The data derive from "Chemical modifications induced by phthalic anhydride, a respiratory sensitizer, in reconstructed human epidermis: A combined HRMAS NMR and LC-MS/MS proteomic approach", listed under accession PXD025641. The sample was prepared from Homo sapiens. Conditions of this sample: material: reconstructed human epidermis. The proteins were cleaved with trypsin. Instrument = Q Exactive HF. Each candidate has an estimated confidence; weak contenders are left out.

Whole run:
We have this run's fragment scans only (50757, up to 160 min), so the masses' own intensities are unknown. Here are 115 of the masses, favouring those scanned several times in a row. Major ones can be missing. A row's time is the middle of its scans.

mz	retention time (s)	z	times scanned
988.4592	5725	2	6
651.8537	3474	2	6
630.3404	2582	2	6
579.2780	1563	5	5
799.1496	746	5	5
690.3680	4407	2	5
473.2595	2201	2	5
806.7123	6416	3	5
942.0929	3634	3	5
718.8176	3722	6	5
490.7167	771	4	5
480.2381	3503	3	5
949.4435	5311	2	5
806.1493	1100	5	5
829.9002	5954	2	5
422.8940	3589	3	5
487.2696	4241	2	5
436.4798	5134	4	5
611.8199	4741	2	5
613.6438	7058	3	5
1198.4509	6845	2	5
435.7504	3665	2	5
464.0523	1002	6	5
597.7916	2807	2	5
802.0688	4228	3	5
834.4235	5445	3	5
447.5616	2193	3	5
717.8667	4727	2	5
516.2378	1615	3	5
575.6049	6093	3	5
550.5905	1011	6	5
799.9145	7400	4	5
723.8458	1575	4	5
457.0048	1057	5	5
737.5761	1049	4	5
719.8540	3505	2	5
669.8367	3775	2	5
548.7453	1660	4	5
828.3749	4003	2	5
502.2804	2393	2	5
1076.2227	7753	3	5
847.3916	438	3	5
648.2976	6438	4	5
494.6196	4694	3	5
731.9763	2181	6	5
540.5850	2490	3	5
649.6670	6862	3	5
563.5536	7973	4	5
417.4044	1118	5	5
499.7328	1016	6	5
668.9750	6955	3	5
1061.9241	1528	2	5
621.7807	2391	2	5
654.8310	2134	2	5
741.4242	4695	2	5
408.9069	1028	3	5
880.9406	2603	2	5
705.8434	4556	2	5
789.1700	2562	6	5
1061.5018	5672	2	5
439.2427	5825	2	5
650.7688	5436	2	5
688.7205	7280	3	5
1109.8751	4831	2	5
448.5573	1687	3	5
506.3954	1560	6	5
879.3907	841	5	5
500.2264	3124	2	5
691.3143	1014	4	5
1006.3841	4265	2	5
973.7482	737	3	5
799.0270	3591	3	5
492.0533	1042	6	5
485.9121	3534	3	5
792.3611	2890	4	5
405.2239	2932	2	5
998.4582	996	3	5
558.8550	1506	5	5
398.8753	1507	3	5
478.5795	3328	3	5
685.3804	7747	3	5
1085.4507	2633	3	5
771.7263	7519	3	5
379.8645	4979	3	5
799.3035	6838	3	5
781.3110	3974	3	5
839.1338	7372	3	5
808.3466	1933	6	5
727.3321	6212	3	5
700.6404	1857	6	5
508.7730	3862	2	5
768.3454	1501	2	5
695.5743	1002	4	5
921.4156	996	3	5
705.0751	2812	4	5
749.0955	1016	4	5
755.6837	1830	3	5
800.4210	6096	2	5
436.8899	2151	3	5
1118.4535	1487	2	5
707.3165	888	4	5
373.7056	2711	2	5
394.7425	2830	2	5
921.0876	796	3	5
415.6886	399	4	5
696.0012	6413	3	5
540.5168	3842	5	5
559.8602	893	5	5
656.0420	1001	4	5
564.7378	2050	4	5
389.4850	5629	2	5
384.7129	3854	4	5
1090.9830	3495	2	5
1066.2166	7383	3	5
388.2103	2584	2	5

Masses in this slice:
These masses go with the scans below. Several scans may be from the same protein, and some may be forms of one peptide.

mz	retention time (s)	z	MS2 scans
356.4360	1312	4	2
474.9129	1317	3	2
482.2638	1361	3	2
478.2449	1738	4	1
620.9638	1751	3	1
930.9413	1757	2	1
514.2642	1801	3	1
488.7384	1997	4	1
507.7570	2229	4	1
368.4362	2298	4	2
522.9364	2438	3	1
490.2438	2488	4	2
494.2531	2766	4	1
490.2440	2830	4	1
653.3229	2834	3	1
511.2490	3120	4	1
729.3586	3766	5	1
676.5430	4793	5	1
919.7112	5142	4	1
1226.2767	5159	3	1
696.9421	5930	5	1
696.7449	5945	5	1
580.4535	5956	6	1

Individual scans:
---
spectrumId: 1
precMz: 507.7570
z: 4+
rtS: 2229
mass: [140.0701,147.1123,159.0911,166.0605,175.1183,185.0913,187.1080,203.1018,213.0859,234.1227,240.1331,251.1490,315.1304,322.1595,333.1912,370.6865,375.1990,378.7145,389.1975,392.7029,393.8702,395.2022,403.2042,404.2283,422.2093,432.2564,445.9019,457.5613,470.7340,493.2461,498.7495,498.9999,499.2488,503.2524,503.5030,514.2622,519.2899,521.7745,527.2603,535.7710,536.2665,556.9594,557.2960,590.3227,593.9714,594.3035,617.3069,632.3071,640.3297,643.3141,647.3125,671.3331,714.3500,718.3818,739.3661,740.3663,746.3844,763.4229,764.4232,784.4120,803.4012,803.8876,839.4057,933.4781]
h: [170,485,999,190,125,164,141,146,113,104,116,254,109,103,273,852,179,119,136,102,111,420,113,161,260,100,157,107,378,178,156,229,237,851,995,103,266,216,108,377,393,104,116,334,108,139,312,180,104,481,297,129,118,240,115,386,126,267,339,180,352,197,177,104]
Fragment assignments:
- y1 +K, 147.1123
- y2 +W, 333.1912
- y3 +A, 404.2283
- y5 +NE, 647.3125
- y6 +V, 746.3844
- y7 +G, 803.4012
- y8²⁺ +H, 470.7340
- y11²⁺ +GVH, 617.3069
- y12³⁺ +H, 457.5613
- y13²⁺ +G, 714.3500
- y14³⁺ +L, 514.2622
- y15³⁺ +K, 556.9594
- b14³⁺, 499.2488
- b2-H2O, 213.0859
- b6-H2O, 640.3297
- b7-H2O²⁺, 389.1975
- b9-H2O, 933.4781
- b10-H2O²⁺, 535.7710
- b10-NH3²⁺, 536.2665
- b14-H2O²⁺, 739.3661
- b15-H2O²⁺, 803.8876
- b16-H2O²⁺, 839.4057
- a2, 203.1018
- precursor-H2O⁴⁺, 503.2524
- precursor-NH3⁴⁺, 503.5030
- NEA internal, 315.1304
- immonium W, 159.0911
- y15³⁺+i, 557.2960
Peptide call: ETEKLGHGVHHGVNEAWK, almost certain
From: Suprabasin (SBSN, Q6UWP8)

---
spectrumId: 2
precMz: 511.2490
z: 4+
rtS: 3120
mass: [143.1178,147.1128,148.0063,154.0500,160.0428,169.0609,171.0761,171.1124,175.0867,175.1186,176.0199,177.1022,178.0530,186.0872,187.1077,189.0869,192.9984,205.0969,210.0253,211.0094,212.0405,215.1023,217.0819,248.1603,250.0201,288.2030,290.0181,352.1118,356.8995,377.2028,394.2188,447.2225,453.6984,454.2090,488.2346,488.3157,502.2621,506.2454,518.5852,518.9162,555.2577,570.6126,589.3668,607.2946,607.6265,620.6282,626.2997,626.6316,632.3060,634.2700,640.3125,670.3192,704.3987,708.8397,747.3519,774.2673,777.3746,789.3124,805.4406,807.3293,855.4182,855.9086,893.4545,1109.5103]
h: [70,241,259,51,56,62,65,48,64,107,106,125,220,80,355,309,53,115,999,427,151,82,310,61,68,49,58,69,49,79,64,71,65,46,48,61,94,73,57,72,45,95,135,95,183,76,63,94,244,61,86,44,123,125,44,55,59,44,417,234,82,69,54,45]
Fragment assignments:
- y1 +K, 147.1128
- y3 +TE, 377.2028
- y4 +E, 506.2454
- y7²⁺ +GW[Oxidation]K, 447.2225
- y9 +SE, 1109.5103
- y9²⁺, 555.2577
- y11²⁺ +GL, 640.3125
- y12²⁺ +H, 708.8397
- y13²⁺ +H, 777.3746
- y13³⁺, 518.5852
- y15²⁺ +GV, 855.4182
- y15³⁺, 570.6126
- y17³⁺ +GQ, 632.3060
- b2 +FG, 205.0969
- b6, 626.2997
- y4-H2O, 488.2346
- a2, 177.1022
- y13³⁺+i, 518.9162
Peptide call: FGQGVHHGLSEGW[Oxidation]KETEK, more likely than not
From: Suprabasin (SBSN, Q6UWP8), if the peptide is right

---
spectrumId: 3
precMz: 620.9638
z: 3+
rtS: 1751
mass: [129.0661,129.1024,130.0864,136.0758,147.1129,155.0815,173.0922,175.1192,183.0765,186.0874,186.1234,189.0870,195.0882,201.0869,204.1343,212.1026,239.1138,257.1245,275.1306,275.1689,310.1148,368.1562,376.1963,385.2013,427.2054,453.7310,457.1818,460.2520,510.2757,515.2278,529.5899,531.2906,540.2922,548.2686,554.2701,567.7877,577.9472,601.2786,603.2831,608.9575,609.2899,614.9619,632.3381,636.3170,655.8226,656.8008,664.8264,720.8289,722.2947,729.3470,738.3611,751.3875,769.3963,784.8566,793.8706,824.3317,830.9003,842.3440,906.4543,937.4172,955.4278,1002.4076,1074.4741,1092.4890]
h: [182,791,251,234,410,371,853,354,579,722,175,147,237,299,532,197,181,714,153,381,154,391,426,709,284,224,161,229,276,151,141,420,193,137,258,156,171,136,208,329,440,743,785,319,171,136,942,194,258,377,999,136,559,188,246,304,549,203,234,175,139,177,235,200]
Fragment assignments:
- y1 +K, 147.1129
- y2 +G, 204.1343
- y3 +A, 275.1689
- y5 +GQ, 460.2520
- y6 +A, 531.2906
- y7 +T, 632.3381
- y8 +H, 769.3963
- y8²⁺, 385.2013
- y9 +H, 906.4543
- y9²⁺, 453.7310
- y10²⁺ +I, 510.2757
- y11²⁺ +D, 567.7877
- y12²⁺ +H, 636.3170
- y13²⁺ +G, 664.8264
- y14²⁺ +F, 738.3611
- y16²⁺ +GQ, 830.9003
- y16³⁺, 554.2701
- y17³⁺ +A, 577.9472
- b2 +EA, 201.0869
- b8, 842.3440
- b9 +I, 955.4278
- b10 +H, 1092.4890
- y1-H2O, 129.1024
- y1-NH3, 130.0864
- y2-H2O, 186.1234
- y8-H2O, 751.3875
- y8-H2O²⁺, 376.1963
- y13-H2O²⁺, 655.8226
- b2-H2O, 183.0765
- b4-H2O, 368.1562
- b5-H2O, 515.2278
- b8-H2O, 824.3317
- b9-H2O, 937.4172
- b10-H2O, 1074.4741
- b12-H2O²⁺, 656.8008
- b14-H2O²⁺, 720.8289
- b15-H2O²⁺, 784.8566
- a2, 173.0922
- precursor-H2O³⁺, 614.9619
- AG internal, 129.0661
- GQ internal, 186.0874
- GH internal, 195.0882
- HT internal, 239.1138
- AGQ internal, 257.1245
- GHD internal, 310.1148
- FGHD internal, 457.1818
Peptide call: EAGQFGHDIHHTAGQAGK, almost certain
From: Suprabasin (SBSN, Q6UWP8)

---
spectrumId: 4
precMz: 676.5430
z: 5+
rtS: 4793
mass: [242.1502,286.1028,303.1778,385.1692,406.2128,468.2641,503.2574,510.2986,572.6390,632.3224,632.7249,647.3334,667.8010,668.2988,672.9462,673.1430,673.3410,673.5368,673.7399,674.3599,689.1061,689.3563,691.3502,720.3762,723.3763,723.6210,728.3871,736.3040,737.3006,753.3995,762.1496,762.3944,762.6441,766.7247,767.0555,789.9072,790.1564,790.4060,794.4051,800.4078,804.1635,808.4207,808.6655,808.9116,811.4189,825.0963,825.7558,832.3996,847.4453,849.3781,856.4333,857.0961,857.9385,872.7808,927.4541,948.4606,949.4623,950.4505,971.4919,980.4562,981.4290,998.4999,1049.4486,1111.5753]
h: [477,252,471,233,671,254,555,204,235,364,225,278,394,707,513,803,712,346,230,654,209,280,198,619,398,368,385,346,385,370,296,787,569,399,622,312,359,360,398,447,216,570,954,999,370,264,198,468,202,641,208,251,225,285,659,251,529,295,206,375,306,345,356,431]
Fragment assignments:
- y3 +AGR, 303.1778
- y7, 674.3599
- y8 +H, 811.4189
- y8²⁺, 406.2128
- y16³⁺, 572.6390
- y20³⁺, 720.3762
- y21³⁺ +V, 753.3995
- y23³⁺ +SQ, 825.0963
- b24³⁺, 856.4333
- precursor-NH3⁵⁺, 672.9462
- precursor-NH3⁵⁺+i, 673.1430
- precursor-NH3⁵⁺+2i, 673.3410
- precursor-NH3⁵⁺+3i, 673.5368
Peptide call: FGQGVHHAASQVGKEEDRVVQGLHHGVSQAGR selected as M+1, less likely; alternatively FGQ[Deamidated]GVHHAASQVGKEEDRVVQGLHHGVSQAGR, less likely; alternatively FGQGVHHAASQ[Deamidated]VGKEEDRVVQGLHHGVSQAGR, less likely; alternatively FGQGVHHAASQVGKEEDRVVQ[Deamidated]GLHHGVSQAGR, less likely
From: Suprabasin (SBSN, Q6UWP8), if the peptide is right

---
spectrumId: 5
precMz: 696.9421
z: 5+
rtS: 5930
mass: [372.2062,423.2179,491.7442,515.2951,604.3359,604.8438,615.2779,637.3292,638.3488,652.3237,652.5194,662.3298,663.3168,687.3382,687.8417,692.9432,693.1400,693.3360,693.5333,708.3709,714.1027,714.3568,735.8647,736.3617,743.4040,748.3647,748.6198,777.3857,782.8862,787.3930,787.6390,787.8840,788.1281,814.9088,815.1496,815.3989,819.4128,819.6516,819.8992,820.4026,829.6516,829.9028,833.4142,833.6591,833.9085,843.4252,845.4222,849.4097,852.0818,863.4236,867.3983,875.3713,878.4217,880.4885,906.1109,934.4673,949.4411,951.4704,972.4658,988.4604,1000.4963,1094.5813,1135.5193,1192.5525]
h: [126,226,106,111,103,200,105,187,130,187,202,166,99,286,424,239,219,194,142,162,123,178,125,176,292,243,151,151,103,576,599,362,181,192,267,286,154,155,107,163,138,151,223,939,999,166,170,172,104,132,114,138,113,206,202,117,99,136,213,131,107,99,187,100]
Fragment assignments:
- y6, 637.3292
- y7 +A, 708.3709
- y8 +H, 845.4222
- y8²⁺, 423.2179
- y9²⁺ +H, 491.7442
- y13²⁺, 662.3298
- y14²⁺ +F, 735.8647
- y26³⁺, 951.4704
- b24³⁺, 878.4217
- b28³⁺, 1000.4963
- b16-NH3²⁺, 867.3983
- precursor-NH3⁵⁺, 692.9432
- precursor-NH3⁵⁺+i, 693.1400
- precursor-NH3⁵⁺+2i, 693.3360
- precursor-NH3⁵⁺+3i, 693.5333
- y14²⁺+i, 736.3617
Peptide call: FGQGVHHGLSEGWKETEKFGQGVHHAASQFGK selected as M+3, about even; alternatively FGQ[Deamidated]GVHHGLSEGWKETEKFGQGVHHAASQFGK selected as M+2, about even
From: Suprabasin (SBSN, Q6UWP8)

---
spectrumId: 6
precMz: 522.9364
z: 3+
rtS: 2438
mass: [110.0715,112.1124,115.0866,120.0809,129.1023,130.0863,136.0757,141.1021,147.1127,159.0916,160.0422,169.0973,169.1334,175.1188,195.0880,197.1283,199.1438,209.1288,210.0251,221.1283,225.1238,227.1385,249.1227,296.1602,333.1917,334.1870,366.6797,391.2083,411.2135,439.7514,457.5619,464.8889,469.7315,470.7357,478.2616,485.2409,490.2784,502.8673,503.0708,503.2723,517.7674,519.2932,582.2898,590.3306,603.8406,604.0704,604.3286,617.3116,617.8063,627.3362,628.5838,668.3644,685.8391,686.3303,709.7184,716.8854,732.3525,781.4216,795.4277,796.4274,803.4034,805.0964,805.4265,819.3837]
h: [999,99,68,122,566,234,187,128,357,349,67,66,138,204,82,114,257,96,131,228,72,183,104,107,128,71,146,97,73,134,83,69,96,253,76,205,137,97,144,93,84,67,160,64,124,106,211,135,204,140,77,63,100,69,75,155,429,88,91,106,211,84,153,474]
Relative to scan 1, the neutral mass is about 461.21 Da lighter. The peaks in common include that scan's y1, y2, y7, y8²⁺, y11²⁺ and y12³⁺.
Fragment assignments:
- y1 +K, 147.1127
- y2 +W, 333.1917
- y7, 803.4034
- y8²⁺ +H, 470.7357
- y11²⁺ +GVH, 617.3116
- y12²⁺ +H, 685.8391
- y12³⁺, 457.5619
- b2 +[Delta:H(2)C(2)]-LG, 197.1283
- b3 +H, 334.1870
- b4 +G, 391.2083
- b5 +V, 490.2784
- b6 +H, 627.3362
- b8²⁺ +HG, 411.2135
- b10²⁺ +VN, 517.7674
- b11²⁺ +E, 582.2898
- b12²⁺ +A, 617.8063
- y1-H2O, 129.1023
- y1-NH3, 130.0863
- a1, 112.1124
- a2, 169.1334
- immonium H, 110.0715
- immonium W, 159.0916
Peptide call: [Delta:H(2)C(2)]-LGHGVHHGVNEAWK, highly likely
From: Suprabasin (SBSN, Q6UWP8)

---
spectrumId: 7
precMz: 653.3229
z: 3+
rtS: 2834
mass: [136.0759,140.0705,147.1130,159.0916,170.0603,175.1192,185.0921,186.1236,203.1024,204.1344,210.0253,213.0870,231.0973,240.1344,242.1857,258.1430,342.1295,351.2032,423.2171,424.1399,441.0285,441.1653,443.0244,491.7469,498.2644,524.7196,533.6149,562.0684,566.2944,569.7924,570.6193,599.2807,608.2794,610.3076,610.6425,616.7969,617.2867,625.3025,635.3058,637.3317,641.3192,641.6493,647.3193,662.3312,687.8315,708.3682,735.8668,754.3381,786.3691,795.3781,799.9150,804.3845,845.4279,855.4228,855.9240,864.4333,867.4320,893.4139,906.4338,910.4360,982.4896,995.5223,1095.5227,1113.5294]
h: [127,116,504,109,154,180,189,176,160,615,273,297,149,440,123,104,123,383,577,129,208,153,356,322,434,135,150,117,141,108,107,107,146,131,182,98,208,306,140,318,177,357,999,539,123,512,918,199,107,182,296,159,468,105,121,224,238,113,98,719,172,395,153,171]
Fragment assignments:
- y1 +K, 147.1130
- y2 +G, 204.1344
- y3 +F, 351.2032
- y4²⁺ +Q, 240.1344
- y5 +S, 566.2944
- y6 +A, 637.3317
- y7 +A, 708.3682
- y8 +H, 845.4279
- y8²⁺, 423.2171
- y9 +H, 982.4896
- y9²⁺, 491.7469
- y11²⁺ +GV, 569.7924
- y13²⁺ +GQ, 662.3312
- y14²⁺ +F, 735.8668
- y15²⁺ +K, 799.9150
- y15³⁺, 533.6149
- y16²⁺ +E, 864.4333
- y17³⁺ +T, 610.3076
- b2 +ET, 231.0973
- b5 +EKF, 635.3058
- b10, 1113.5294
- b15²⁺, 804.3845
- b17²⁺ +FG, 906.4338
- y2-H2O, 186.1236
- y12-NH3²⁺, 625.3025
- y16-H2O²⁺, 855.4228
- y16-NH3²⁺, 855.9240
- b2-H2O, 213.0870
- b3-H2O, 342.1295
- b10-H2O, 1095.5227
- b11-H2O²⁺, 616.7969
- b13-H2O²⁺, 687.8315
- b15-H2O²⁺, 795.3781
- a2, 203.1024
- precursor-H2O³⁺, 647.3193
- EK internal, 258.1430
- y17³⁺+i, 610.6425
Peptide call: ETEKFGQGVHHAASQFGK, almost certain
From: Suprabasin (SBSN, Q6UWP8)

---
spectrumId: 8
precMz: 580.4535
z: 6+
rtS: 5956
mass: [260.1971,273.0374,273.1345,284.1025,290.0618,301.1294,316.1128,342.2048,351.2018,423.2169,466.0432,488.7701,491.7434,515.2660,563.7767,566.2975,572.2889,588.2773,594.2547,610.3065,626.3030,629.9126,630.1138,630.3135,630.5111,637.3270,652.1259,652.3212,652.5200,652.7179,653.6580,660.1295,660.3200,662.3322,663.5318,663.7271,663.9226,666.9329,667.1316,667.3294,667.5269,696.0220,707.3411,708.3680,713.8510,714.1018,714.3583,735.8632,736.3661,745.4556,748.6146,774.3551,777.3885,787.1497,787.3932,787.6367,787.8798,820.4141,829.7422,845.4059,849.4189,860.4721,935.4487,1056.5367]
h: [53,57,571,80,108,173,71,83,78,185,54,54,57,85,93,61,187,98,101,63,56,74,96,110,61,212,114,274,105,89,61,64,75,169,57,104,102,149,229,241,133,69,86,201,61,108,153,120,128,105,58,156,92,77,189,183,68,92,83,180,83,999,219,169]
Against scan 7, the neutral mass is about 1519.73 Da heavier. The peaks in common include scan 7's y5, y6, y7, y8²⁺, y9²⁺, y13²⁺, y14²⁺ and y17³⁺.
Fragment assignments:
- y3 +FGK, 351.2018
- y5 +SQ, 566.2975
- y6 +A, 637.3270
- y7 +A, 708.3680
- y8²⁺ +H, 423.2169
- y9²⁺ +H, 491.7434
- y13²⁺, 662.3322
- y14²⁺ +F, 735.8632
- y17³⁺ +TEK, 610.3065
- y19³⁺ +KE, 696.0220
- b6, 626.3030
- y14²⁺+i, 736.3661
Peptide call: FGQGVHHGLSEGWKETEKFGQGVHHAASQFGK, highly likely
From: Suprabasin (SBSN, Q6UWP8)

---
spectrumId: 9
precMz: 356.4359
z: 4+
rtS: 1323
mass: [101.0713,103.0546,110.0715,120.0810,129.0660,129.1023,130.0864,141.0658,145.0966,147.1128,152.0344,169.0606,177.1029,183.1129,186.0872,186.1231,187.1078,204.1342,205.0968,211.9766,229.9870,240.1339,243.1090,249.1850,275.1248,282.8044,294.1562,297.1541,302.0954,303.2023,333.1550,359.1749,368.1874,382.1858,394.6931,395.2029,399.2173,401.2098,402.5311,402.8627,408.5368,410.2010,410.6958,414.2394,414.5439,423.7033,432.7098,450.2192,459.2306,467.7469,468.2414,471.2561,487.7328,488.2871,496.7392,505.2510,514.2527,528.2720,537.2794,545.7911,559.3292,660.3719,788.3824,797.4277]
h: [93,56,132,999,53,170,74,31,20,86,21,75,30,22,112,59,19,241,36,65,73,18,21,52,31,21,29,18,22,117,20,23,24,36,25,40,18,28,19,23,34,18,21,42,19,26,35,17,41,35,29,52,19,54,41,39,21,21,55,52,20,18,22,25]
Fragment assignments:
- y1 +K, 147.1128
- y2 +G, 204.1342
- y3 +V, 303.2023
- y5 +GQ, 488.2871
- y7 +TA, 660.3719
- y8 +H, 797.4277
- y8²⁺, 399.2173
- y9²⁺ +H, 467.7469
- y11²⁺ +GV, 545.7911
- b2 +FG, 205.0968
- b3 +Q, 333.1550
- b7²⁺, 382.1858
- b8²⁺ +T, 432.7098
- b10²⁺ +AG, 496.7392
- y1-H2O, 129.1023
- y1-NH3, 130.0864
- y2-H2O, 186.1231
- y2-NH3, 187.1078
- y4-NH3, 414.2394
- y5-NH3, 471.2561
- y11-NH3²⁺, 537.2794
- b8-H2O²⁺, 423.7033
- b10-H2O²⁺, 487.7328
- a2, 177.1029
- AG internal, 129.0660
- GQ internal, 186.0872
- GQG internal, 243.1090
- HH internal, 275.1248
- GVH internal, 294.1562
- immonium Q, 101.0713
- immonium H, 110.0715
- immonium F, 120.0810
Peptide call: FGQGVHHTAGQVGK, almost certain
From: Suprabasin (SBSN, Q6UWP8)

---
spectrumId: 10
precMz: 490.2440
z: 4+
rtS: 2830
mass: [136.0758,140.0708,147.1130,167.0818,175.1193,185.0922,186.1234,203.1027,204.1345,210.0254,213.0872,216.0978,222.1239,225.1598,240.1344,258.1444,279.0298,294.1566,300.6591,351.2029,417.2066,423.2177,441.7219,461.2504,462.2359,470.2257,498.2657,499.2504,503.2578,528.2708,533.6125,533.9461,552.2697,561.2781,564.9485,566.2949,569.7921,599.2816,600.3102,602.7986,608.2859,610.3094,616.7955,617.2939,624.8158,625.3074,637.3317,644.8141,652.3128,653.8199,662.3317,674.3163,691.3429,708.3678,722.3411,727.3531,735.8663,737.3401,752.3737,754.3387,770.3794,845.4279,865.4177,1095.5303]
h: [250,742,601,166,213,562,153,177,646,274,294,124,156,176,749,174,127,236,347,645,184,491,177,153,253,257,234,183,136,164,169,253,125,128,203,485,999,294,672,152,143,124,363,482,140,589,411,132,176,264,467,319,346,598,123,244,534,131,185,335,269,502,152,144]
Same neutral mass as scan 7, at another charge and at about the same time. Shared peaks include that scan's y7, y8, y8²⁺, y11²⁺, y13²⁺, y14²⁺, y15³⁺ and y17³⁺.
Fragment assignments:
- y1 +K, 147.1130
- y2 +G, 204.1345
- y3 +F, 351.2029
- y4²⁺ +Q, 240.1344
- y5 +S, 566.2949
- y6 +A, 637.3317
- y7 +A, 708.3678
- y8 +H, 845.4279
- y8²⁺, 423.2177
- y11²⁺ +GVH, 569.7921
- y13²⁺ +GQ, 662.3317
- y14²⁺ +F, 735.8663
- y15³⁺ +K, 533.6125
- y17³⁺ +TE, 610.3094
- y2-H2O, 186.1234
- y4-H2O, 461.2504
- y4-NH3, 462.2359
- y7-NH3, 691.3429
- y11-NH3²⁺, 561.2781
- y12-H2O²⁺, 624.8158
- y12-NH3²⁺, 625.3074
- y13-NH3²⁺, 653.8199
- y14-NH3²⁺, 727.3531
- b2-H2O, 213.0872
- b4-H2O, 470.2257
- b5-H2O, 617.2939
- b6-H2O, 674.3163
- b10-H2O, 1095.5303
- b11-H2O²⁺, 616.7955
- b12-H2O²⁺, 652.3128
- a2, 203.1027
- SQ internal, 216.0978
- EK internal, 258.1444
- GVH internal, 294.1566
- y15³⁺+i, 533.9461
Peptide call: ETEKFGQGVHHAASQFGK, almost certain
From: Suprabasin (SBSN, Q6UWP8)

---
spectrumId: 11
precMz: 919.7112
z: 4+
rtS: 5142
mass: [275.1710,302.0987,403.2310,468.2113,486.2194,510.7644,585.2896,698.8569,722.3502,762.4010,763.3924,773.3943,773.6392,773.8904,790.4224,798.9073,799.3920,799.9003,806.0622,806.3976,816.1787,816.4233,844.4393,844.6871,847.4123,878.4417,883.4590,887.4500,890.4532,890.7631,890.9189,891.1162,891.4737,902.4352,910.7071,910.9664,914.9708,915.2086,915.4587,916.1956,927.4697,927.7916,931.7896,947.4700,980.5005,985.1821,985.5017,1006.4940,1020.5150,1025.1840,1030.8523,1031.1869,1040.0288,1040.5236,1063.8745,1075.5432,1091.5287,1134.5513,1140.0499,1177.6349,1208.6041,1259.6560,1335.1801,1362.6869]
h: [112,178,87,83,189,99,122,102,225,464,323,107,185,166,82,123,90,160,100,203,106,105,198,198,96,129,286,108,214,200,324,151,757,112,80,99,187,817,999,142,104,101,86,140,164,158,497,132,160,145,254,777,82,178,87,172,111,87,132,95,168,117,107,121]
Fragment assignments:
- y3 +AGK, 275.1710
- y4 +Q, 403.2310
- y8, 883.4590
- y9 +H, 1020.5150
- y9²⁺, 510.7644
- y16²⁺, 847.4123
- y18²⁺ +EA, 947.4700
- y20²⁺ +GK, 1040.0288
- y21²⁺ +A, 1075.5432
- y22²⁺ +E, 1140.0499
- y23²⁺ +H, 1208.6041
- y23³⁺, 806.0622
- y26²⁺ +PGV, 1335.1801
- y26³⁺, 890.4532
- y30³⁺, 1030.8523
- y31³⁺ +V, 1063.8745
- b3 +EGD, 302.0987
- b5 +IA, 486.2194
- b6 +V, 585.2896
- b7 +H, 722.3502
- b9 +GV, 878.4417
- b10 +Q, 1006.4940
- b13 +PGV, 1259.6560
- b14²⁺ +H, 698.8569
- b16²⁺ +EA, 798.9073
- b32³⁺, 1091.5287
- b5-H2O, 468.2113
- precursor-H2O⁴⁺, 914.9708
- precursor-NH3⁴⁺, 915.2086
- y23³⁺+i, 806.3976
- precursor-NH3⁴⁺+i, 915.4587
- y30³⁺+i, 1031.1869
- y20²⁺+i, 1040.5236
Peptide call: EGDIAVHGVQPGVHEAGKEAGQFGQGVHHTLEQAGK selected as M+1, highly likely
From: Suprabasin (SBSN, Q6UWP8)

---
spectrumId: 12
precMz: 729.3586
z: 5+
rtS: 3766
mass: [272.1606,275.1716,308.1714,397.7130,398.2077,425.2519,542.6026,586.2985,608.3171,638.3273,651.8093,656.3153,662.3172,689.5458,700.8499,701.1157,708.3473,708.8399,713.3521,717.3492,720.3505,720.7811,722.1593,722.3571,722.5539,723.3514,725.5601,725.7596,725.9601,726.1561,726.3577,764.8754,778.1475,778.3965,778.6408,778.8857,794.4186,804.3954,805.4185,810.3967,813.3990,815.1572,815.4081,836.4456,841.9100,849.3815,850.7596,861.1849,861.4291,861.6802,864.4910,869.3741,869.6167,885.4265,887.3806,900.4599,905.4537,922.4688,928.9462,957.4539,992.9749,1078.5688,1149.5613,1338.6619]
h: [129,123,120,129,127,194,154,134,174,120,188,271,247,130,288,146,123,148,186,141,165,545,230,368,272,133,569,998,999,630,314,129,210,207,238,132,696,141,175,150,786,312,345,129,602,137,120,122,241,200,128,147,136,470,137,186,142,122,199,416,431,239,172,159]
Fragment assignments:
- y3 +AGK, 275.1716
- y8, 794.4186
- y8²⁺, 397.7130
- y9 +Q, 922.4688
- y11 +GV, 1078.5688
- y12²⁺ +H, 608.3171
- y18²⁺, 900.4599
- y9-NH3, 905.4537
- b17-NH3²⁺, 849.3815
- precursor-H2O⁵⁺, 725.5601
- precursor-NH3⁵⁺, 725.7596
- AVH internal, 308.1714
- precursor-NH3⁵⁺+i, 725.9601
- precursor-NH3⁵⁺+2i, 726.1561
- precursor-NH3⁵⁺+3i, 726.3577
Peptide call: EAGQFGHDIHHTAGQAGKEGDIAVHGVQPGVHEAGK selected as M+1, about even
From: Suprabasin (SBSN, Q6UWP8), if the peptide is right

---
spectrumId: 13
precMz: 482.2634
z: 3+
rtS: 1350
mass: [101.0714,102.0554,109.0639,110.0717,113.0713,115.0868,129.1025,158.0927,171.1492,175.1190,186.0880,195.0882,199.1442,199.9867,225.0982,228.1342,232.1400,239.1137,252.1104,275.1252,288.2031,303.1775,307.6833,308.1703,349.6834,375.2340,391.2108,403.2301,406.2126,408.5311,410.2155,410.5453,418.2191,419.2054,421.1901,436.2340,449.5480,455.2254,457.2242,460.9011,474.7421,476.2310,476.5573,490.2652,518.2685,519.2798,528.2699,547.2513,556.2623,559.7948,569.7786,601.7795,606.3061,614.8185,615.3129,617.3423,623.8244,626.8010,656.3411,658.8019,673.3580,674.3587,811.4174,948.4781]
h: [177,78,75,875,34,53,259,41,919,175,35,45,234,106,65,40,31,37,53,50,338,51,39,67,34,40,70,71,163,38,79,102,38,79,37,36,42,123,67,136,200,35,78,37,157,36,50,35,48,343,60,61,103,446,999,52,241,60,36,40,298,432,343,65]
Fragment assignments:
- y1 +R, 175.1190
- y2 +G, 232.1400
- y3 +A, 303.1775
- y5 +SQ, 518.2685
- y6 +V, 617.3423
- y7 +G, 674.3587
- y8 +H, 811.4174
- y8²⁺, 406.2126
- y9 +H, 948.4781
- y9²⁺, 474.7421
- y11²⁺ +GL, 559.7948
- y12²⁺ +Q, 623.8244
- y13²⁺ +V, 673.3580
- b2 +VV, 199.1442
- y1-NH3, 158.0927
- y12-H2O²⁺, 614.8185
- y12-NH3²⁺, 615.3129
- a2, 171.1492
- QG internal, 186.0880
- HG internal, 195.0882
- VQ internal, 228.1342
- HH internal, 275.1252
- GLH internal, 308.1703
- QGLH internal, 436.2340
- immonium Q, 101.0714
- immonium H, 110.0717
Peptide call: VVQGLHHGVSQAGR, almost certain
From: Suprabasin (SBSN, Q6UWP8)

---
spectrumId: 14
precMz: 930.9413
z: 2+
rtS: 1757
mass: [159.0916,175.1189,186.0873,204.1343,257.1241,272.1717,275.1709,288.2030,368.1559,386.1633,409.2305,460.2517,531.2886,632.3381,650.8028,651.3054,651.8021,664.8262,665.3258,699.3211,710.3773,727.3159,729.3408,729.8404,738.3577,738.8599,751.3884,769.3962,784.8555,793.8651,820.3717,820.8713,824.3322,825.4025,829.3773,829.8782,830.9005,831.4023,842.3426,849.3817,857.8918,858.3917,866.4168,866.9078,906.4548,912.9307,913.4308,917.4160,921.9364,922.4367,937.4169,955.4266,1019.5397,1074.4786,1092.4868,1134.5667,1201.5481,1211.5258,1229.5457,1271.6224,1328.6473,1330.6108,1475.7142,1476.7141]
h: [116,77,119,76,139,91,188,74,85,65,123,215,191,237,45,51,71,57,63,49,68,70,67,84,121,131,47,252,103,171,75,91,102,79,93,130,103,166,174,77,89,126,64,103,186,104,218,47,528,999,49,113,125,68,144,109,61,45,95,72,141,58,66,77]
The same neutral mass as scan 3, in a different charge state and at about the same time. Recurring here: that scan's y5, y6, y7, y8, y9, y13²⁺, y14²⁺ and y16²⁺.
Fragment assignments:
- y2 +GK, 204.1343
- y3 +A, 275.1709
- y5 +GQ, 460.2517
- y6 +A, 531.2886
- y7 +T, 632.3381
- y8 +H, 769.3962
- y9 +H, 906.4548
- y10 +I, 1019.5397
- y11 +D, 1134.5667
- y12 +H, 1271.6224
- y13 +G, 1328.6473
- y13²⁺, 664.8262
- y14 +F, 1475.7142
- y14²⁺, 738.3577
- y16²⁺ +GQ, 830.9005
- y17²⁺ +A, 866.4168
- b4, 386.1633
- b7 +FGH, 727.3159
- b8 +D, 842.3426
- b9 +I, 955.4266
- b10 +H, 1092.4868
- b11 +H, 1229.5457
- b15²⁺, 793.8651
- b16²⁺ +A, 829.3773
- b17²⁺ +G, 857.8918
- y8-H2O, 751.3884
- b4-H2O, 368.1559
- b8-H2O, 824.3322
- b9-H2O, 937.4169
- b10-H2O, 1074.4786
- b11-H2O, 1211.5258
- b15-H2O²⁺, 784.8555
- b16-H2O²⁺, 820.3717
- b16-NH3²⁺, 820.8713
- b17-NH3²⁺, 849.3817
- a7, 699.3211
- a11, 1201.5481
- precursor-H2O²⁺, 921.9364
- GQ internal, 186.0873
- AGQ internal, 257.1241
- y13²⁺+i, 665.3258
- y14²⁺+i, 738.8599
- b16²⁺+i, 829.8782
- y16²⁺+i, 831.4023
- b17²⁺+i, 858.3917
- precursor-H2O²⁺+i, 922.4367
- y14+i, 1476.7141
Peptide call: EAGQFGHDIHHTAGQAGK, almost certain
From: Suprabasin (SBSN, Q6UWP8)

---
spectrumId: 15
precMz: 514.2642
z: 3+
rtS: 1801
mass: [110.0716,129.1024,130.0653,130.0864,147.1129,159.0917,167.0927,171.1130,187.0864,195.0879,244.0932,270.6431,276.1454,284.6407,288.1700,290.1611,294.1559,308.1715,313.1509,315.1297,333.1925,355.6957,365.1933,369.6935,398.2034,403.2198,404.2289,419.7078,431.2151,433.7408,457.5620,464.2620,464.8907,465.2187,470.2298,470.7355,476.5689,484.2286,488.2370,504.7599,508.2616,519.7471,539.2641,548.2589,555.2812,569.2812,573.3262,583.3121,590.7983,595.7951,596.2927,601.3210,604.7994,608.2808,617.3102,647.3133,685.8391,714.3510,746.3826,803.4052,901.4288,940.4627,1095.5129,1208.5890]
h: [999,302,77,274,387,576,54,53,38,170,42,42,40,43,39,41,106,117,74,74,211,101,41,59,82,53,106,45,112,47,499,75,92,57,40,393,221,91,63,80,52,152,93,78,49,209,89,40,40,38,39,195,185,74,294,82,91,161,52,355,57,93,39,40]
Compared with scan 6, this peptide measures about 26.02 Da lighter. The peaks in common include scan 6's y1, y2, y7, y8²⁺, y11²⁺, y12²⁺ and y12³⁺. Moved by the same mass: that scan's b2 to 171.1130, b3 to 308.1715, b4 to 365.1933, b5 to 464.2620, b6 to 601.3210.
Fragment assignments:
- y1 +K, 147.1129
- y2 +W, 333.1925
- y3 +A, 404.2289
- y5 +NE, 647.3133
- y6 +V, 746.3826
- y7 +G, 803.4052
- y8 +H, 940.4627
- y8²⁺, 470.7355
- y9²⁺ +H, 539.2641
- y11²⁺ +GV, 617.3102
- y12²⁺ +H, 685.8391
- y12³⁺, 457.5620
- y13²⁺ +G, 714.3510
- y13³⁺, 476.5689
- b2 +LG, 171.1130
- b3 +H, 308.1715
- b4 +G, 365.1933
- b5 +V, 464.2620
- b6 +H, 601.3210
- b7²⁺ +H, 369.6935
- b8²⁺ +G, 398.2034
- b10²⁺ +VN, 504.7599
- b11²⁺ +E, 569.2812
- b12 +A, 1208.5890
- b12²⁺, 604.7994
- y1-H2O, 129.1024
- y1-NH3, 130.0864
- b3-H2O, 290.1611
- b6-H2O, 583.3121
- b12-H2O²⁺, 595.7951
- b12-NH3²⁺, 596.2927
- a6, 573.3262
- precursor-H2O³⁺, 508.2616
- GH-CO internal, 167.0927
- GH internal, 195.0879
- NE internal, 244.0932
- HGV internal, 294.1559
- NEA internal, 315.1297
- HGVH internal, 431.2151
- immonium H, 110.0716
- immonium W, 159.0917
Peptide call: LGHGVHHGVNEAWK, almost certain
From: Suprabasin (SBSN, Q6UWP8)

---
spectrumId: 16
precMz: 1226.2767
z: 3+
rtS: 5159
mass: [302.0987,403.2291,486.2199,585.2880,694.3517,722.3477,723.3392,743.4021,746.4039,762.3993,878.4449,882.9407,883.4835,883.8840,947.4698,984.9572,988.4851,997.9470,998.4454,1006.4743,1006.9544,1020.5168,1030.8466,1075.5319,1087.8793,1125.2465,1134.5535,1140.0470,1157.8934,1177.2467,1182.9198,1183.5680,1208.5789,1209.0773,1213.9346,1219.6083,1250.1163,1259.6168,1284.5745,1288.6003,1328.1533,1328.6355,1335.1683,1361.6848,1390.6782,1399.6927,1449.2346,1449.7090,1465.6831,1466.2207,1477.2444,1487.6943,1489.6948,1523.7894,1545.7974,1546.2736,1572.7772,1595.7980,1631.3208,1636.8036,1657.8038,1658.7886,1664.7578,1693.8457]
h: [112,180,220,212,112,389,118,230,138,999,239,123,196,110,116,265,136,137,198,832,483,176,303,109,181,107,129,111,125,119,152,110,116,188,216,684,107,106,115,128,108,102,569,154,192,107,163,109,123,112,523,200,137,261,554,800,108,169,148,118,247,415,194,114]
Fragment assignments:
- y4, 403.2291
- y7 +TLE, 746.4039
- y9 +HH, 1020.5168
- y13, 1361.6848
- y15 +QF, 1636.8036
- y16 +G, 1693.8457
- y17²⁺ +A, 882.9407
- y18²⁺ +E, 947.4698
- y21²⁺ +AGK, 1075.5319
- y22²⁺ +E, 1140.0470
- y23²⁺ +H, 1208.5789
- y26²⁺ +PGV, 1335.1683
- y29²⁺ +GVQ, 1477.2444
- y33³⁺, 1125.2465
- b3 +EGD, 302.0987
- b5 +IA, 486.2199
- b6 +V, 585.2880
- b7 +H, 722.3477
- b9 +GV, 878.4449
- b13, 1259.6168
- b25²⁺, 1250.1163
- b27²⁺ +GV, 1328.1533
- y27-NH3²⁺, 1390.6782
- b10-H2O, 988.4851
- a7, 694.3517
- precursor-H2O³⁺, 1219.6083
- y23²⁺+i, 1209.0773
Peptide call: EGDIAVHGVQPGVHEAGKEAGQFGQGVHHTLEQAGK selected as M+2, almost certain
From: Suprabasin (SBSN, Q6UWP8)

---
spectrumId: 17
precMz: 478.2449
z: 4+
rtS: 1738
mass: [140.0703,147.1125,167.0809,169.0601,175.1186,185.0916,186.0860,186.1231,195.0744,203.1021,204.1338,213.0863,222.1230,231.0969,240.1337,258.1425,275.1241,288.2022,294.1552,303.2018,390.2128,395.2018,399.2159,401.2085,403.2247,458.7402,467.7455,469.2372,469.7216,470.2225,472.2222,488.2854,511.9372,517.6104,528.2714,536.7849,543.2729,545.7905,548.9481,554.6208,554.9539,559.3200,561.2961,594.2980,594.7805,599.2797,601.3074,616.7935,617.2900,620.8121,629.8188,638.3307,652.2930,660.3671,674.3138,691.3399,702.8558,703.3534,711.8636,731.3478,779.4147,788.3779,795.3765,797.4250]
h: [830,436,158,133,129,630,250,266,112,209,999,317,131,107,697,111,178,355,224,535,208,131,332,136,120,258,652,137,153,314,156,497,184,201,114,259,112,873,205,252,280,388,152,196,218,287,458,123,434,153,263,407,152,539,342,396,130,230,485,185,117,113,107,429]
Relative to scan 9, the neutral mass is about 487.24 Da heavier. The peaks in common include that scan's y2, y3, y5, y7, y8, y8²⁺, y9²⁺ and y11²⁺.
Fragment assignments:
- y1 +K, 147.1125
- y2 +G, 204.1338
- y3 +V, 303.2018
- y5 +GQ, 488.2854
- y6 +A, 559.3200
- y7 +T, 660.3671
- y8 +H, 797.4250
- y8²⁺, 399.2159
- y9²⁺ +H, 467.7455
- y11²⁺ +GV, 545.7905
- y13²⁺ +GQ, 638.3307
- y14²⁺ +F, 711.8636
- y15³⁺ +K, 517.6104
- b2 +ET, 231.0969
- y2-H2O, 186.1231
- y8-H2O, 779.4147
- y8-H2O²⁺, 390.2128
- y9-H2O²⁺, 458.7402
- y11-H2O²⁺, 536.7849
- y12-NH3²⁺, 601.3074
- y13-NH3²⁺, 629.8188
- y14-H2O²⁺, 702.8558
- y14-NH3²⁺, 703.3534
- b2-H2O, 213.0863
- b4-H2O, 470.2225
- b5-H2O, 617.2900
- b6-H2O, 674.3138
- b11-H2O²⁺, 616.7935
- b14-H2O²⁺, 731.3478
- b15-H2O²⁺, 795.3765
- a2, 203.1021
- GQ internal, 186.0860
- EK-H2O internal, 240.1337
- EK internal, 258.1425
- HH internal, 275.1241
- GVH internal, 294.1552
Peptide call: ETEKFGQGVHHTAGQVGK, almost certain
From: Suprabasin (SBSN, Q6UWP8)

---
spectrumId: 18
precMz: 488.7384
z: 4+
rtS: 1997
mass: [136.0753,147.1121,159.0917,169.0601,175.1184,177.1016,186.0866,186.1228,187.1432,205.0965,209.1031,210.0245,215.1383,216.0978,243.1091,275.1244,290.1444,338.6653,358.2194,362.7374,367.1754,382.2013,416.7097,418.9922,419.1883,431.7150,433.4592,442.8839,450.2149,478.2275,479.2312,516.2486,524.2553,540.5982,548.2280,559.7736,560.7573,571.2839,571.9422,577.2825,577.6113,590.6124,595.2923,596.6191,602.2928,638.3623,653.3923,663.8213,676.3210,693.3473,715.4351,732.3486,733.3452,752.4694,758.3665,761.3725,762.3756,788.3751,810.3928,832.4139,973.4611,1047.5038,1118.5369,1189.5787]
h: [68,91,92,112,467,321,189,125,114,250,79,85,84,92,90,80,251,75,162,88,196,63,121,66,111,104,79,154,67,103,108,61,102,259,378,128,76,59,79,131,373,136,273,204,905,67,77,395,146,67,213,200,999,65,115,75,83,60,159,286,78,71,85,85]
Fragment assignments:
- y1 +R, 175.1184
- y2 +D, 290.1444
- y3 +E, 419.1883
- y4 +E, 548.2280
- y5 +K, 676.3210
- y5²⁺, 338.6653
- y6 +G, 733.3452
- y6²⁺, 367.1754
- y7 +V, 832.4139
- y7²⁺, 416.7097
- y9 +SQ, 1047.5038
- y9²⁺, 524.2553
- y10 +A, 1118.5369
- y10²⁺, 559.7736
- y11 +A, 1189.5787
- y11²⁺, 595.2923
- y12²⁺ +H, 663.8213
- y12³⁺, 442.8839
- y13²⁺ +H, 732.3486
- y15²⁺ +GV, 810.3928
- y15³⁺, 540.5982
- y17³⁺ +GQ, 602.2928
- b2 +FG, 205.0965
- b15-H2O²⁺, 758.3665
- a2, 177.1016
- GQ internal, 186.0866
- GK internal, 186.1228
- HA internal, 209.1031
- SQ internal, 216.0978
- GQG internal, 243.1091
- HH internal, 275.1244
Peptide call: FGQGVHHAASQVGKEEDR, almost certain
From: Suprabasin (SBSN, Q6UWP8)

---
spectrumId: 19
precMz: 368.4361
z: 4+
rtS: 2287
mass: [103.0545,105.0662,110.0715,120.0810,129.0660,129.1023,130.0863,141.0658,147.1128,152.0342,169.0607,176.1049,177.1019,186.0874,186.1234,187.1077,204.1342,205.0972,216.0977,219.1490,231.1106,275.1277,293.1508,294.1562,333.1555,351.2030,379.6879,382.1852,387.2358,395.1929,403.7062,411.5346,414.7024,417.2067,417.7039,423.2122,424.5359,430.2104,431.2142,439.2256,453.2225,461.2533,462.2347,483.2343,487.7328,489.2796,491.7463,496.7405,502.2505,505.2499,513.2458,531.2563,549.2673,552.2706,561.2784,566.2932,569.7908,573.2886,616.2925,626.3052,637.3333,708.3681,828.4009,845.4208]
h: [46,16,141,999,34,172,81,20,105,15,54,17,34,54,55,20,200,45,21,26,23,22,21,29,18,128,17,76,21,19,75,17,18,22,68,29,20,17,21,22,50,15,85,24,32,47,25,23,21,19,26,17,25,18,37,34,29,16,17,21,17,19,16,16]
Relative to scan 7, this peptide measures about 487.23 Da lighter. Recurring here: that scan's y3, y5, y6, y7, y8, y8²⁺, y9²⁺ and y11²⁺. Shifted by that mass: that scan's b10 to 626.3052 (b6 here).
Fragment assignments:
- y1 +K, 147.1128
- y2 +G, 204.1342
- y3 +F, 351.2030
- y3²⁺, 176.1049
- y5 +SQ, 566.2932
- y6 +A, 637.3333
- y7 +A, 708.3681
- y8 +H, 845.4208
- y8²⁺, 423.2122
- y9²⁺ +H, 491.7463
- y11²⁺ +GV, 569.7908
- b2 +FG, 205.0972
- b3 +Q, 333.1555
- b6 +GVH, 626.3052
- b7²⁺ +H, 382.1852
- b8²⁺ +A, 417.7039
- b9²⁺ +A, 453.2225
- b10²⁺ +S, 496.7405
- y1-H2O, 129.1023
- y1-NH3, 130.0863
- y2-H2O, 186.1234
- y2-NH3, 187.1077
- y4-H2O, 461.2533
- y4-NH3, 462.2347
- y5-NH3, 549.2673
- y8-NH3, 828.4009
- y8-NH3²⁺, 414.7024
- y9-NH3²⁺, 483.2343
- y11-NH3²⁺, 561.2784
- b10-H2O²⁺, 487.7328
- a2, 177.1019
- GQ internal, 186.0874
- SQ internal, 216.0977
- HH internal, 275.1277
- GVH internal, 294.1562
- GVHH internal, 431.2142
- immonium H, 110.0715
- immonium F, 120.0810
Peptide call: FGQGVHHAASQFGK, almost certain
From: Suprabasin (SBSN, Q6UWP8)

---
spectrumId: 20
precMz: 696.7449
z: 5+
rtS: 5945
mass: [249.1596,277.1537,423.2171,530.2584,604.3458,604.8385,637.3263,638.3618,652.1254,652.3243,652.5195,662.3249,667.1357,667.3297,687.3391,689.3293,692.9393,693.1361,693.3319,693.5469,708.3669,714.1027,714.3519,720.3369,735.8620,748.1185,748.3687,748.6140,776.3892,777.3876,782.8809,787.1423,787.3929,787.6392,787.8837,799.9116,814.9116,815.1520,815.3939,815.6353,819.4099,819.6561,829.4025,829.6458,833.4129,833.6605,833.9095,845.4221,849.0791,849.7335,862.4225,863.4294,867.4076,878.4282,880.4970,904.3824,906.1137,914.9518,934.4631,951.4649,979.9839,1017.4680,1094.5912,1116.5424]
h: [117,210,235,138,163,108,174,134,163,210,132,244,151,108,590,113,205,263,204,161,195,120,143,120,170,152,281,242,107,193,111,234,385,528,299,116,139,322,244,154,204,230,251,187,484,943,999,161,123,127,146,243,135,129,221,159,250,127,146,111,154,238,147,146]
Fragment assignments:
- y6, 637.3263
- y7 +A, 708.3669
- y8 +H, 845.4221
- y8²⁺, 423.2171
- y13²⁺, 662.3249
- y14²⁺ +F, 735.8620
- y15²⁺ +K, 799.9116
- y17²⁺ +TE, 914.9518
- y23³⁺, 849.0791
- y26³⁺ +HGL, 951.4649
- b24³⁺, 878.4282
- b16-NH3²⁺, 867.4076
- precursor-NH3⁵⁺, 692.9393
- precursor-NH3⁵⁺+i, 693.1361
- precursor-NH3⁵⁺+2i, 693.3319
Peptide call: FGQGVHHGLSEGWKETEKFGQGVHHAASQFGK selected as M+2, highly likely
From: Suprabasin (SBSN, Q6UWP8)

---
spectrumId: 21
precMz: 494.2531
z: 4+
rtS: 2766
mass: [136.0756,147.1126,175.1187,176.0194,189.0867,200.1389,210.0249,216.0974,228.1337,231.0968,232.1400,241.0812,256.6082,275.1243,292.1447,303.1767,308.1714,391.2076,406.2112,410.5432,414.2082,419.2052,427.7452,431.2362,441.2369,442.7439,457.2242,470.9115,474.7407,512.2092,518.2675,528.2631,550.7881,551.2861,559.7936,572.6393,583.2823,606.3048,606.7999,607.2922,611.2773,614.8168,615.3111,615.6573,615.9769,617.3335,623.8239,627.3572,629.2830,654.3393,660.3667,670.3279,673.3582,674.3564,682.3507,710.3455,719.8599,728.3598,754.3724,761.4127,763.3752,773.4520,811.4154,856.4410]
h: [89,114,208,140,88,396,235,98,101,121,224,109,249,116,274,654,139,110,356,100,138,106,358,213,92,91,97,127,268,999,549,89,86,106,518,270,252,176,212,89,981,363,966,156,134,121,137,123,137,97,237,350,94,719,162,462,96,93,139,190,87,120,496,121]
Compared with scan 13, the neutral mass is about 529.21 Da heavier. Recurring here: scan 13's y6, y7, y8, y8²⁺, y9²⁺, y11²⁺, y12²⁺ and y13²⁺. Shifted by that mass: that scan's b2 to 728.3598 (b6 here).
Fragment assignments:
- y1 +R, 175.1187
- y2 +G, 232.1400
- y3 +A, 303.1767
- y4 +Q, 431.2362
- y5 +S, 518.2675
- y6 +V, 617.3335
- y7 +G, 674.3564
- y8 +H, 811.4154
- y8²⁺, 406.2112
- y9²⁺ +H, 474.7407
- y11²⁺ +GL, 559.7936
- y12²⁺ +Q, 623.8239
- y13²⁺ +V, 673.3582
- y16³⁺ +DRV, 572.6393
- y17³⁺ +E, 615.6573
- b5, 629.2830
- b6 +V, 728.3598
- b8²⁺ +QG, 457.2242
- y4-NH3, 414.2082
- y11-H2O²⁺, 550.7881
- y11-NH3²⁺, 551.2861
- y12-H2O²⁺, 614.8168
- y12-NH3²⁺, 615.3111
- b2-H2O, 241.0812
- b4-H2O, 512.2092
- b4-H2O²⁺, 256.6082
- b5-H2O, 611.2773
- b6-H2O, 710.3455
- b12-H2O²⁺, 670.3279
- b13-H2O²⁺, 719.8599
- b14-H2O²⁺, 763.3752
- a2, 231.0968
- VQ-CO internal, 200.1389
- SQ internal, 216.0974
- VQ internal, 228.1337
- HH internal, 275.1243
- GLH internal, 308.1714
Peptide call: EEDRVVQGLHHGVSQAGR, almost certain
From: Suprabasin (SBSN, Q6UWP8)

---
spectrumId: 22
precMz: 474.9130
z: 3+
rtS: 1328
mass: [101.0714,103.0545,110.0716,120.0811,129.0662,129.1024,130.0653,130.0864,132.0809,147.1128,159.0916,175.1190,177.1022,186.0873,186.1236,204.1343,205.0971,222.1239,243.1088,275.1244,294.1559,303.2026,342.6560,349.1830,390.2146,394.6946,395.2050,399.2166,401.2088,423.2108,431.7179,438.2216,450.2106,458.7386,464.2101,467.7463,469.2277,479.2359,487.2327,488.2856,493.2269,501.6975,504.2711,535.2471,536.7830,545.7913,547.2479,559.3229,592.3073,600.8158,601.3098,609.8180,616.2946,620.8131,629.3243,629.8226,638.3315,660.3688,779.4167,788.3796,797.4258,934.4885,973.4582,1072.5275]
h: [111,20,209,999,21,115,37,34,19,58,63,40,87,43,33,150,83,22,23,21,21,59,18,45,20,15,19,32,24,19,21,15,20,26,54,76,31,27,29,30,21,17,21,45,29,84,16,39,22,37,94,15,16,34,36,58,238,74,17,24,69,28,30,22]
The same neutral mass as scan 9, at another charge and at about the same time. Recurring here: scan 9's y2, y3, y5, y7, y8, y8²⁺, y9²⁺ and y11²⁺.
Fragment assignments:
- y1 +K, 147.1128
- y2 +G, 204.1343
- y3 +V, 303.2026
- y5 +GQ, 488.2856
- y6 +A, 559.3229
- y7 +T, 660.3688
- y8 +H, 797.4258
- y8²⁺, 399.2166
- y9 +H, 934.4885
- y9²⁺, 467.7463
- y11²⁺ +GV, 545.7913
- y12²⁺ +Q, 609.8180
- y13²⁺ +G, 638.3315
- b2 +FG, 205.0971
- y1-H2O, 129.1024
- y1-NH3, 130.0864
- y2-H2O, 186.1236
- y8-H2O, 779.4167
- y8-H2O²⁺, 390.2146
- y9-H2O²⁺, 458.7386
- y11-H2O²⁺, 536.7830
- y12-H2O²⁺, 600.8158
- y12-NH3²⁺, 601.3098
- y13-H2O²⁺, 629.3243
- y13-NH3²⁺, 629.8226
- a2, 177.1022
- AG internal, 129.0662
- GQ internal, 186.0873
- GQG internal, 243.1088
- HH internal, 275.1244
- GVH internal, 294.1559
- immonium Q, 101.0714
- immonium H, 110.0716
- immonium F, 120.0811
Peptide call: FGQGVHHTAGQVGK, almost certain
From: Suprabasin (SBSN, Q6UWP8)

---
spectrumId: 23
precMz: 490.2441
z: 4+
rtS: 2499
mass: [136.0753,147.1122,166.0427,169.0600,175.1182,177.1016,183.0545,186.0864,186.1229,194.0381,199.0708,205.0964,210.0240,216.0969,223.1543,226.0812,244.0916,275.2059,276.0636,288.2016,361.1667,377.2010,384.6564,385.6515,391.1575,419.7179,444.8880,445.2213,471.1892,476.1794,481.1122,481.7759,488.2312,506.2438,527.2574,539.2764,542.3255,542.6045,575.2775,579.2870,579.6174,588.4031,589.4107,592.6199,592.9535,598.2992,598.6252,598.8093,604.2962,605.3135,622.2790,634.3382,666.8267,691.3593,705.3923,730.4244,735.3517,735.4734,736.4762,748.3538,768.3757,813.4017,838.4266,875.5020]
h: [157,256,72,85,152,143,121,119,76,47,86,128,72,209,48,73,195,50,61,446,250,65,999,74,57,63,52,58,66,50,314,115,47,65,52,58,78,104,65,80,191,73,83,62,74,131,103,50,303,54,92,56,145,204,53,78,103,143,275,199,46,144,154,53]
Against scan 19, this peptide measures about 487.23 Da heavier. Recurring here: scan 19's b2 and y1. Shifted by that mass, divided by the ion's charge: that scan's y2 to 691.3593 (y6 here), y3 to 838.4266 (y7 here), y3²⁺ to 419.7179 (y7²⁺ here), y8²⁺ to 666.8267 (y12²⁺ here), y9²⁺ to 735.3517 (y13²⁺ here).
Fragment assignments:
- y1 +K, 147.1122
- y3 +TE, 377.2010
- y4 +E, 506.2438
- y5 +K, 634.3382
- y6 +G, 691.3593
- y7 +F, 838.4266
- y7²⁺, 419.7179
- y9²⁺ +SQ, 527.2574
- y11²⁺ +AA, 598.2992
- y12²⁺ +H, 666.8267
- y12³⁺, 444.8880
- y13²⁺ +H, 735.3517
- y15²⁺ +GV, 813.4017
- y15³⁺, 542.6045
- y17³⁺ +GQ, 604.2962
- b2 +FG, 205.0964
- y4-H2O, 488.2312
- a2, 177.1016
- y12³⁺+i, 445.2213
Peptide call: FGQGVHHAASQFGKETEK, almost certain
From: Suprabasin (SBSN, Q6UWP8)

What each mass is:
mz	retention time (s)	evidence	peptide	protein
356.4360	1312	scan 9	FGQGVHHTAGQVGK	SBSN
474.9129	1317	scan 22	FGQGVHHTAGQVGK	SBSN
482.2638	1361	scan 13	VVQGLHHGVSQAGR	SBSN
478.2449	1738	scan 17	ETEKFGQGVHHTAGQVGK	SBSN
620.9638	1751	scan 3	EAGQFGHDIHHTAGQAGK	SBSN
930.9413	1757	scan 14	EAGQFGHDIHHTAGQAGK	SBSN
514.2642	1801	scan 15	LGHGVHHGVNEAWK	SBSN
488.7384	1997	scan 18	FGQGVHHAASQVGKEEDR	SBSN
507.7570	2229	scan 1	ETEKLGHGVHHGVNEAWK	SBSN
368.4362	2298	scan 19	FGQGVHHAASQFGK	SBSN
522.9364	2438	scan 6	[Delta:H(2)C(2)]-LGHGVHHGVNEAWK	SBSN
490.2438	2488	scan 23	FGQGVHHAASQFGKETEK	SBSN
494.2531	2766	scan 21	EEDRVVQGLHHGVSQAGR	SBSN
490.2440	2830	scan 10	ETEKFGQGVHHAASQFGK	SBSN
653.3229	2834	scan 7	ETEKFGQGVHHAASQFGK	SBSN
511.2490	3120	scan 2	FGQGVHHGLSEGW[Oxidation]KETEK (uncertain)	SBSN, if the peptide is right
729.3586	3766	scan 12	EAGQFGHDIHHTAGQAGKEGDIAVHGVQPGVHEAGK selected as M+1 (uncertain)	SBSN, if the peptide is right
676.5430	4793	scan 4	FGQGVHHAASQVGKEEDRVVQGLHHGVSQAGR selected as M+1 (only a guess)	SBSN, if the peptide is right
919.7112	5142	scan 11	EGDIAVHGVQPGVHEAGKEAGQFGQGVHHTLEQAGK selected as M+1	SBSN
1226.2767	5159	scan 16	EGDIAVHGVQPGVHEAGKEAGQFGQGVHHTLEQAGK selected as M+2	SBSN
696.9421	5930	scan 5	FGQGVHHGLSEGWKETEKFGQGVHHAASQFGK selected as M+3 (uncertain)	SBSN
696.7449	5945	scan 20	FGQGVHHGLSEGWKETEKFGQGVHHAASQFGK selected as M+2	SBSN
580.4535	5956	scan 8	FGQGVHHGLSEGWKETEKFGQGVHHAASQFGK	SBSN

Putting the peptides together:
- Scans 1, 3, 5, 6, 7, 8, 9, 10, 11, 13, 14, 15, 16, 17, 18, 19, 20, 21, 22 and 23: 13 peptides of Suprabasin (SBSN, Q6UWP8). These scans cover residues 274-291, 332-381 and 386-471 of its 590 residues. Scans 2, 4 and 12 may belong here too.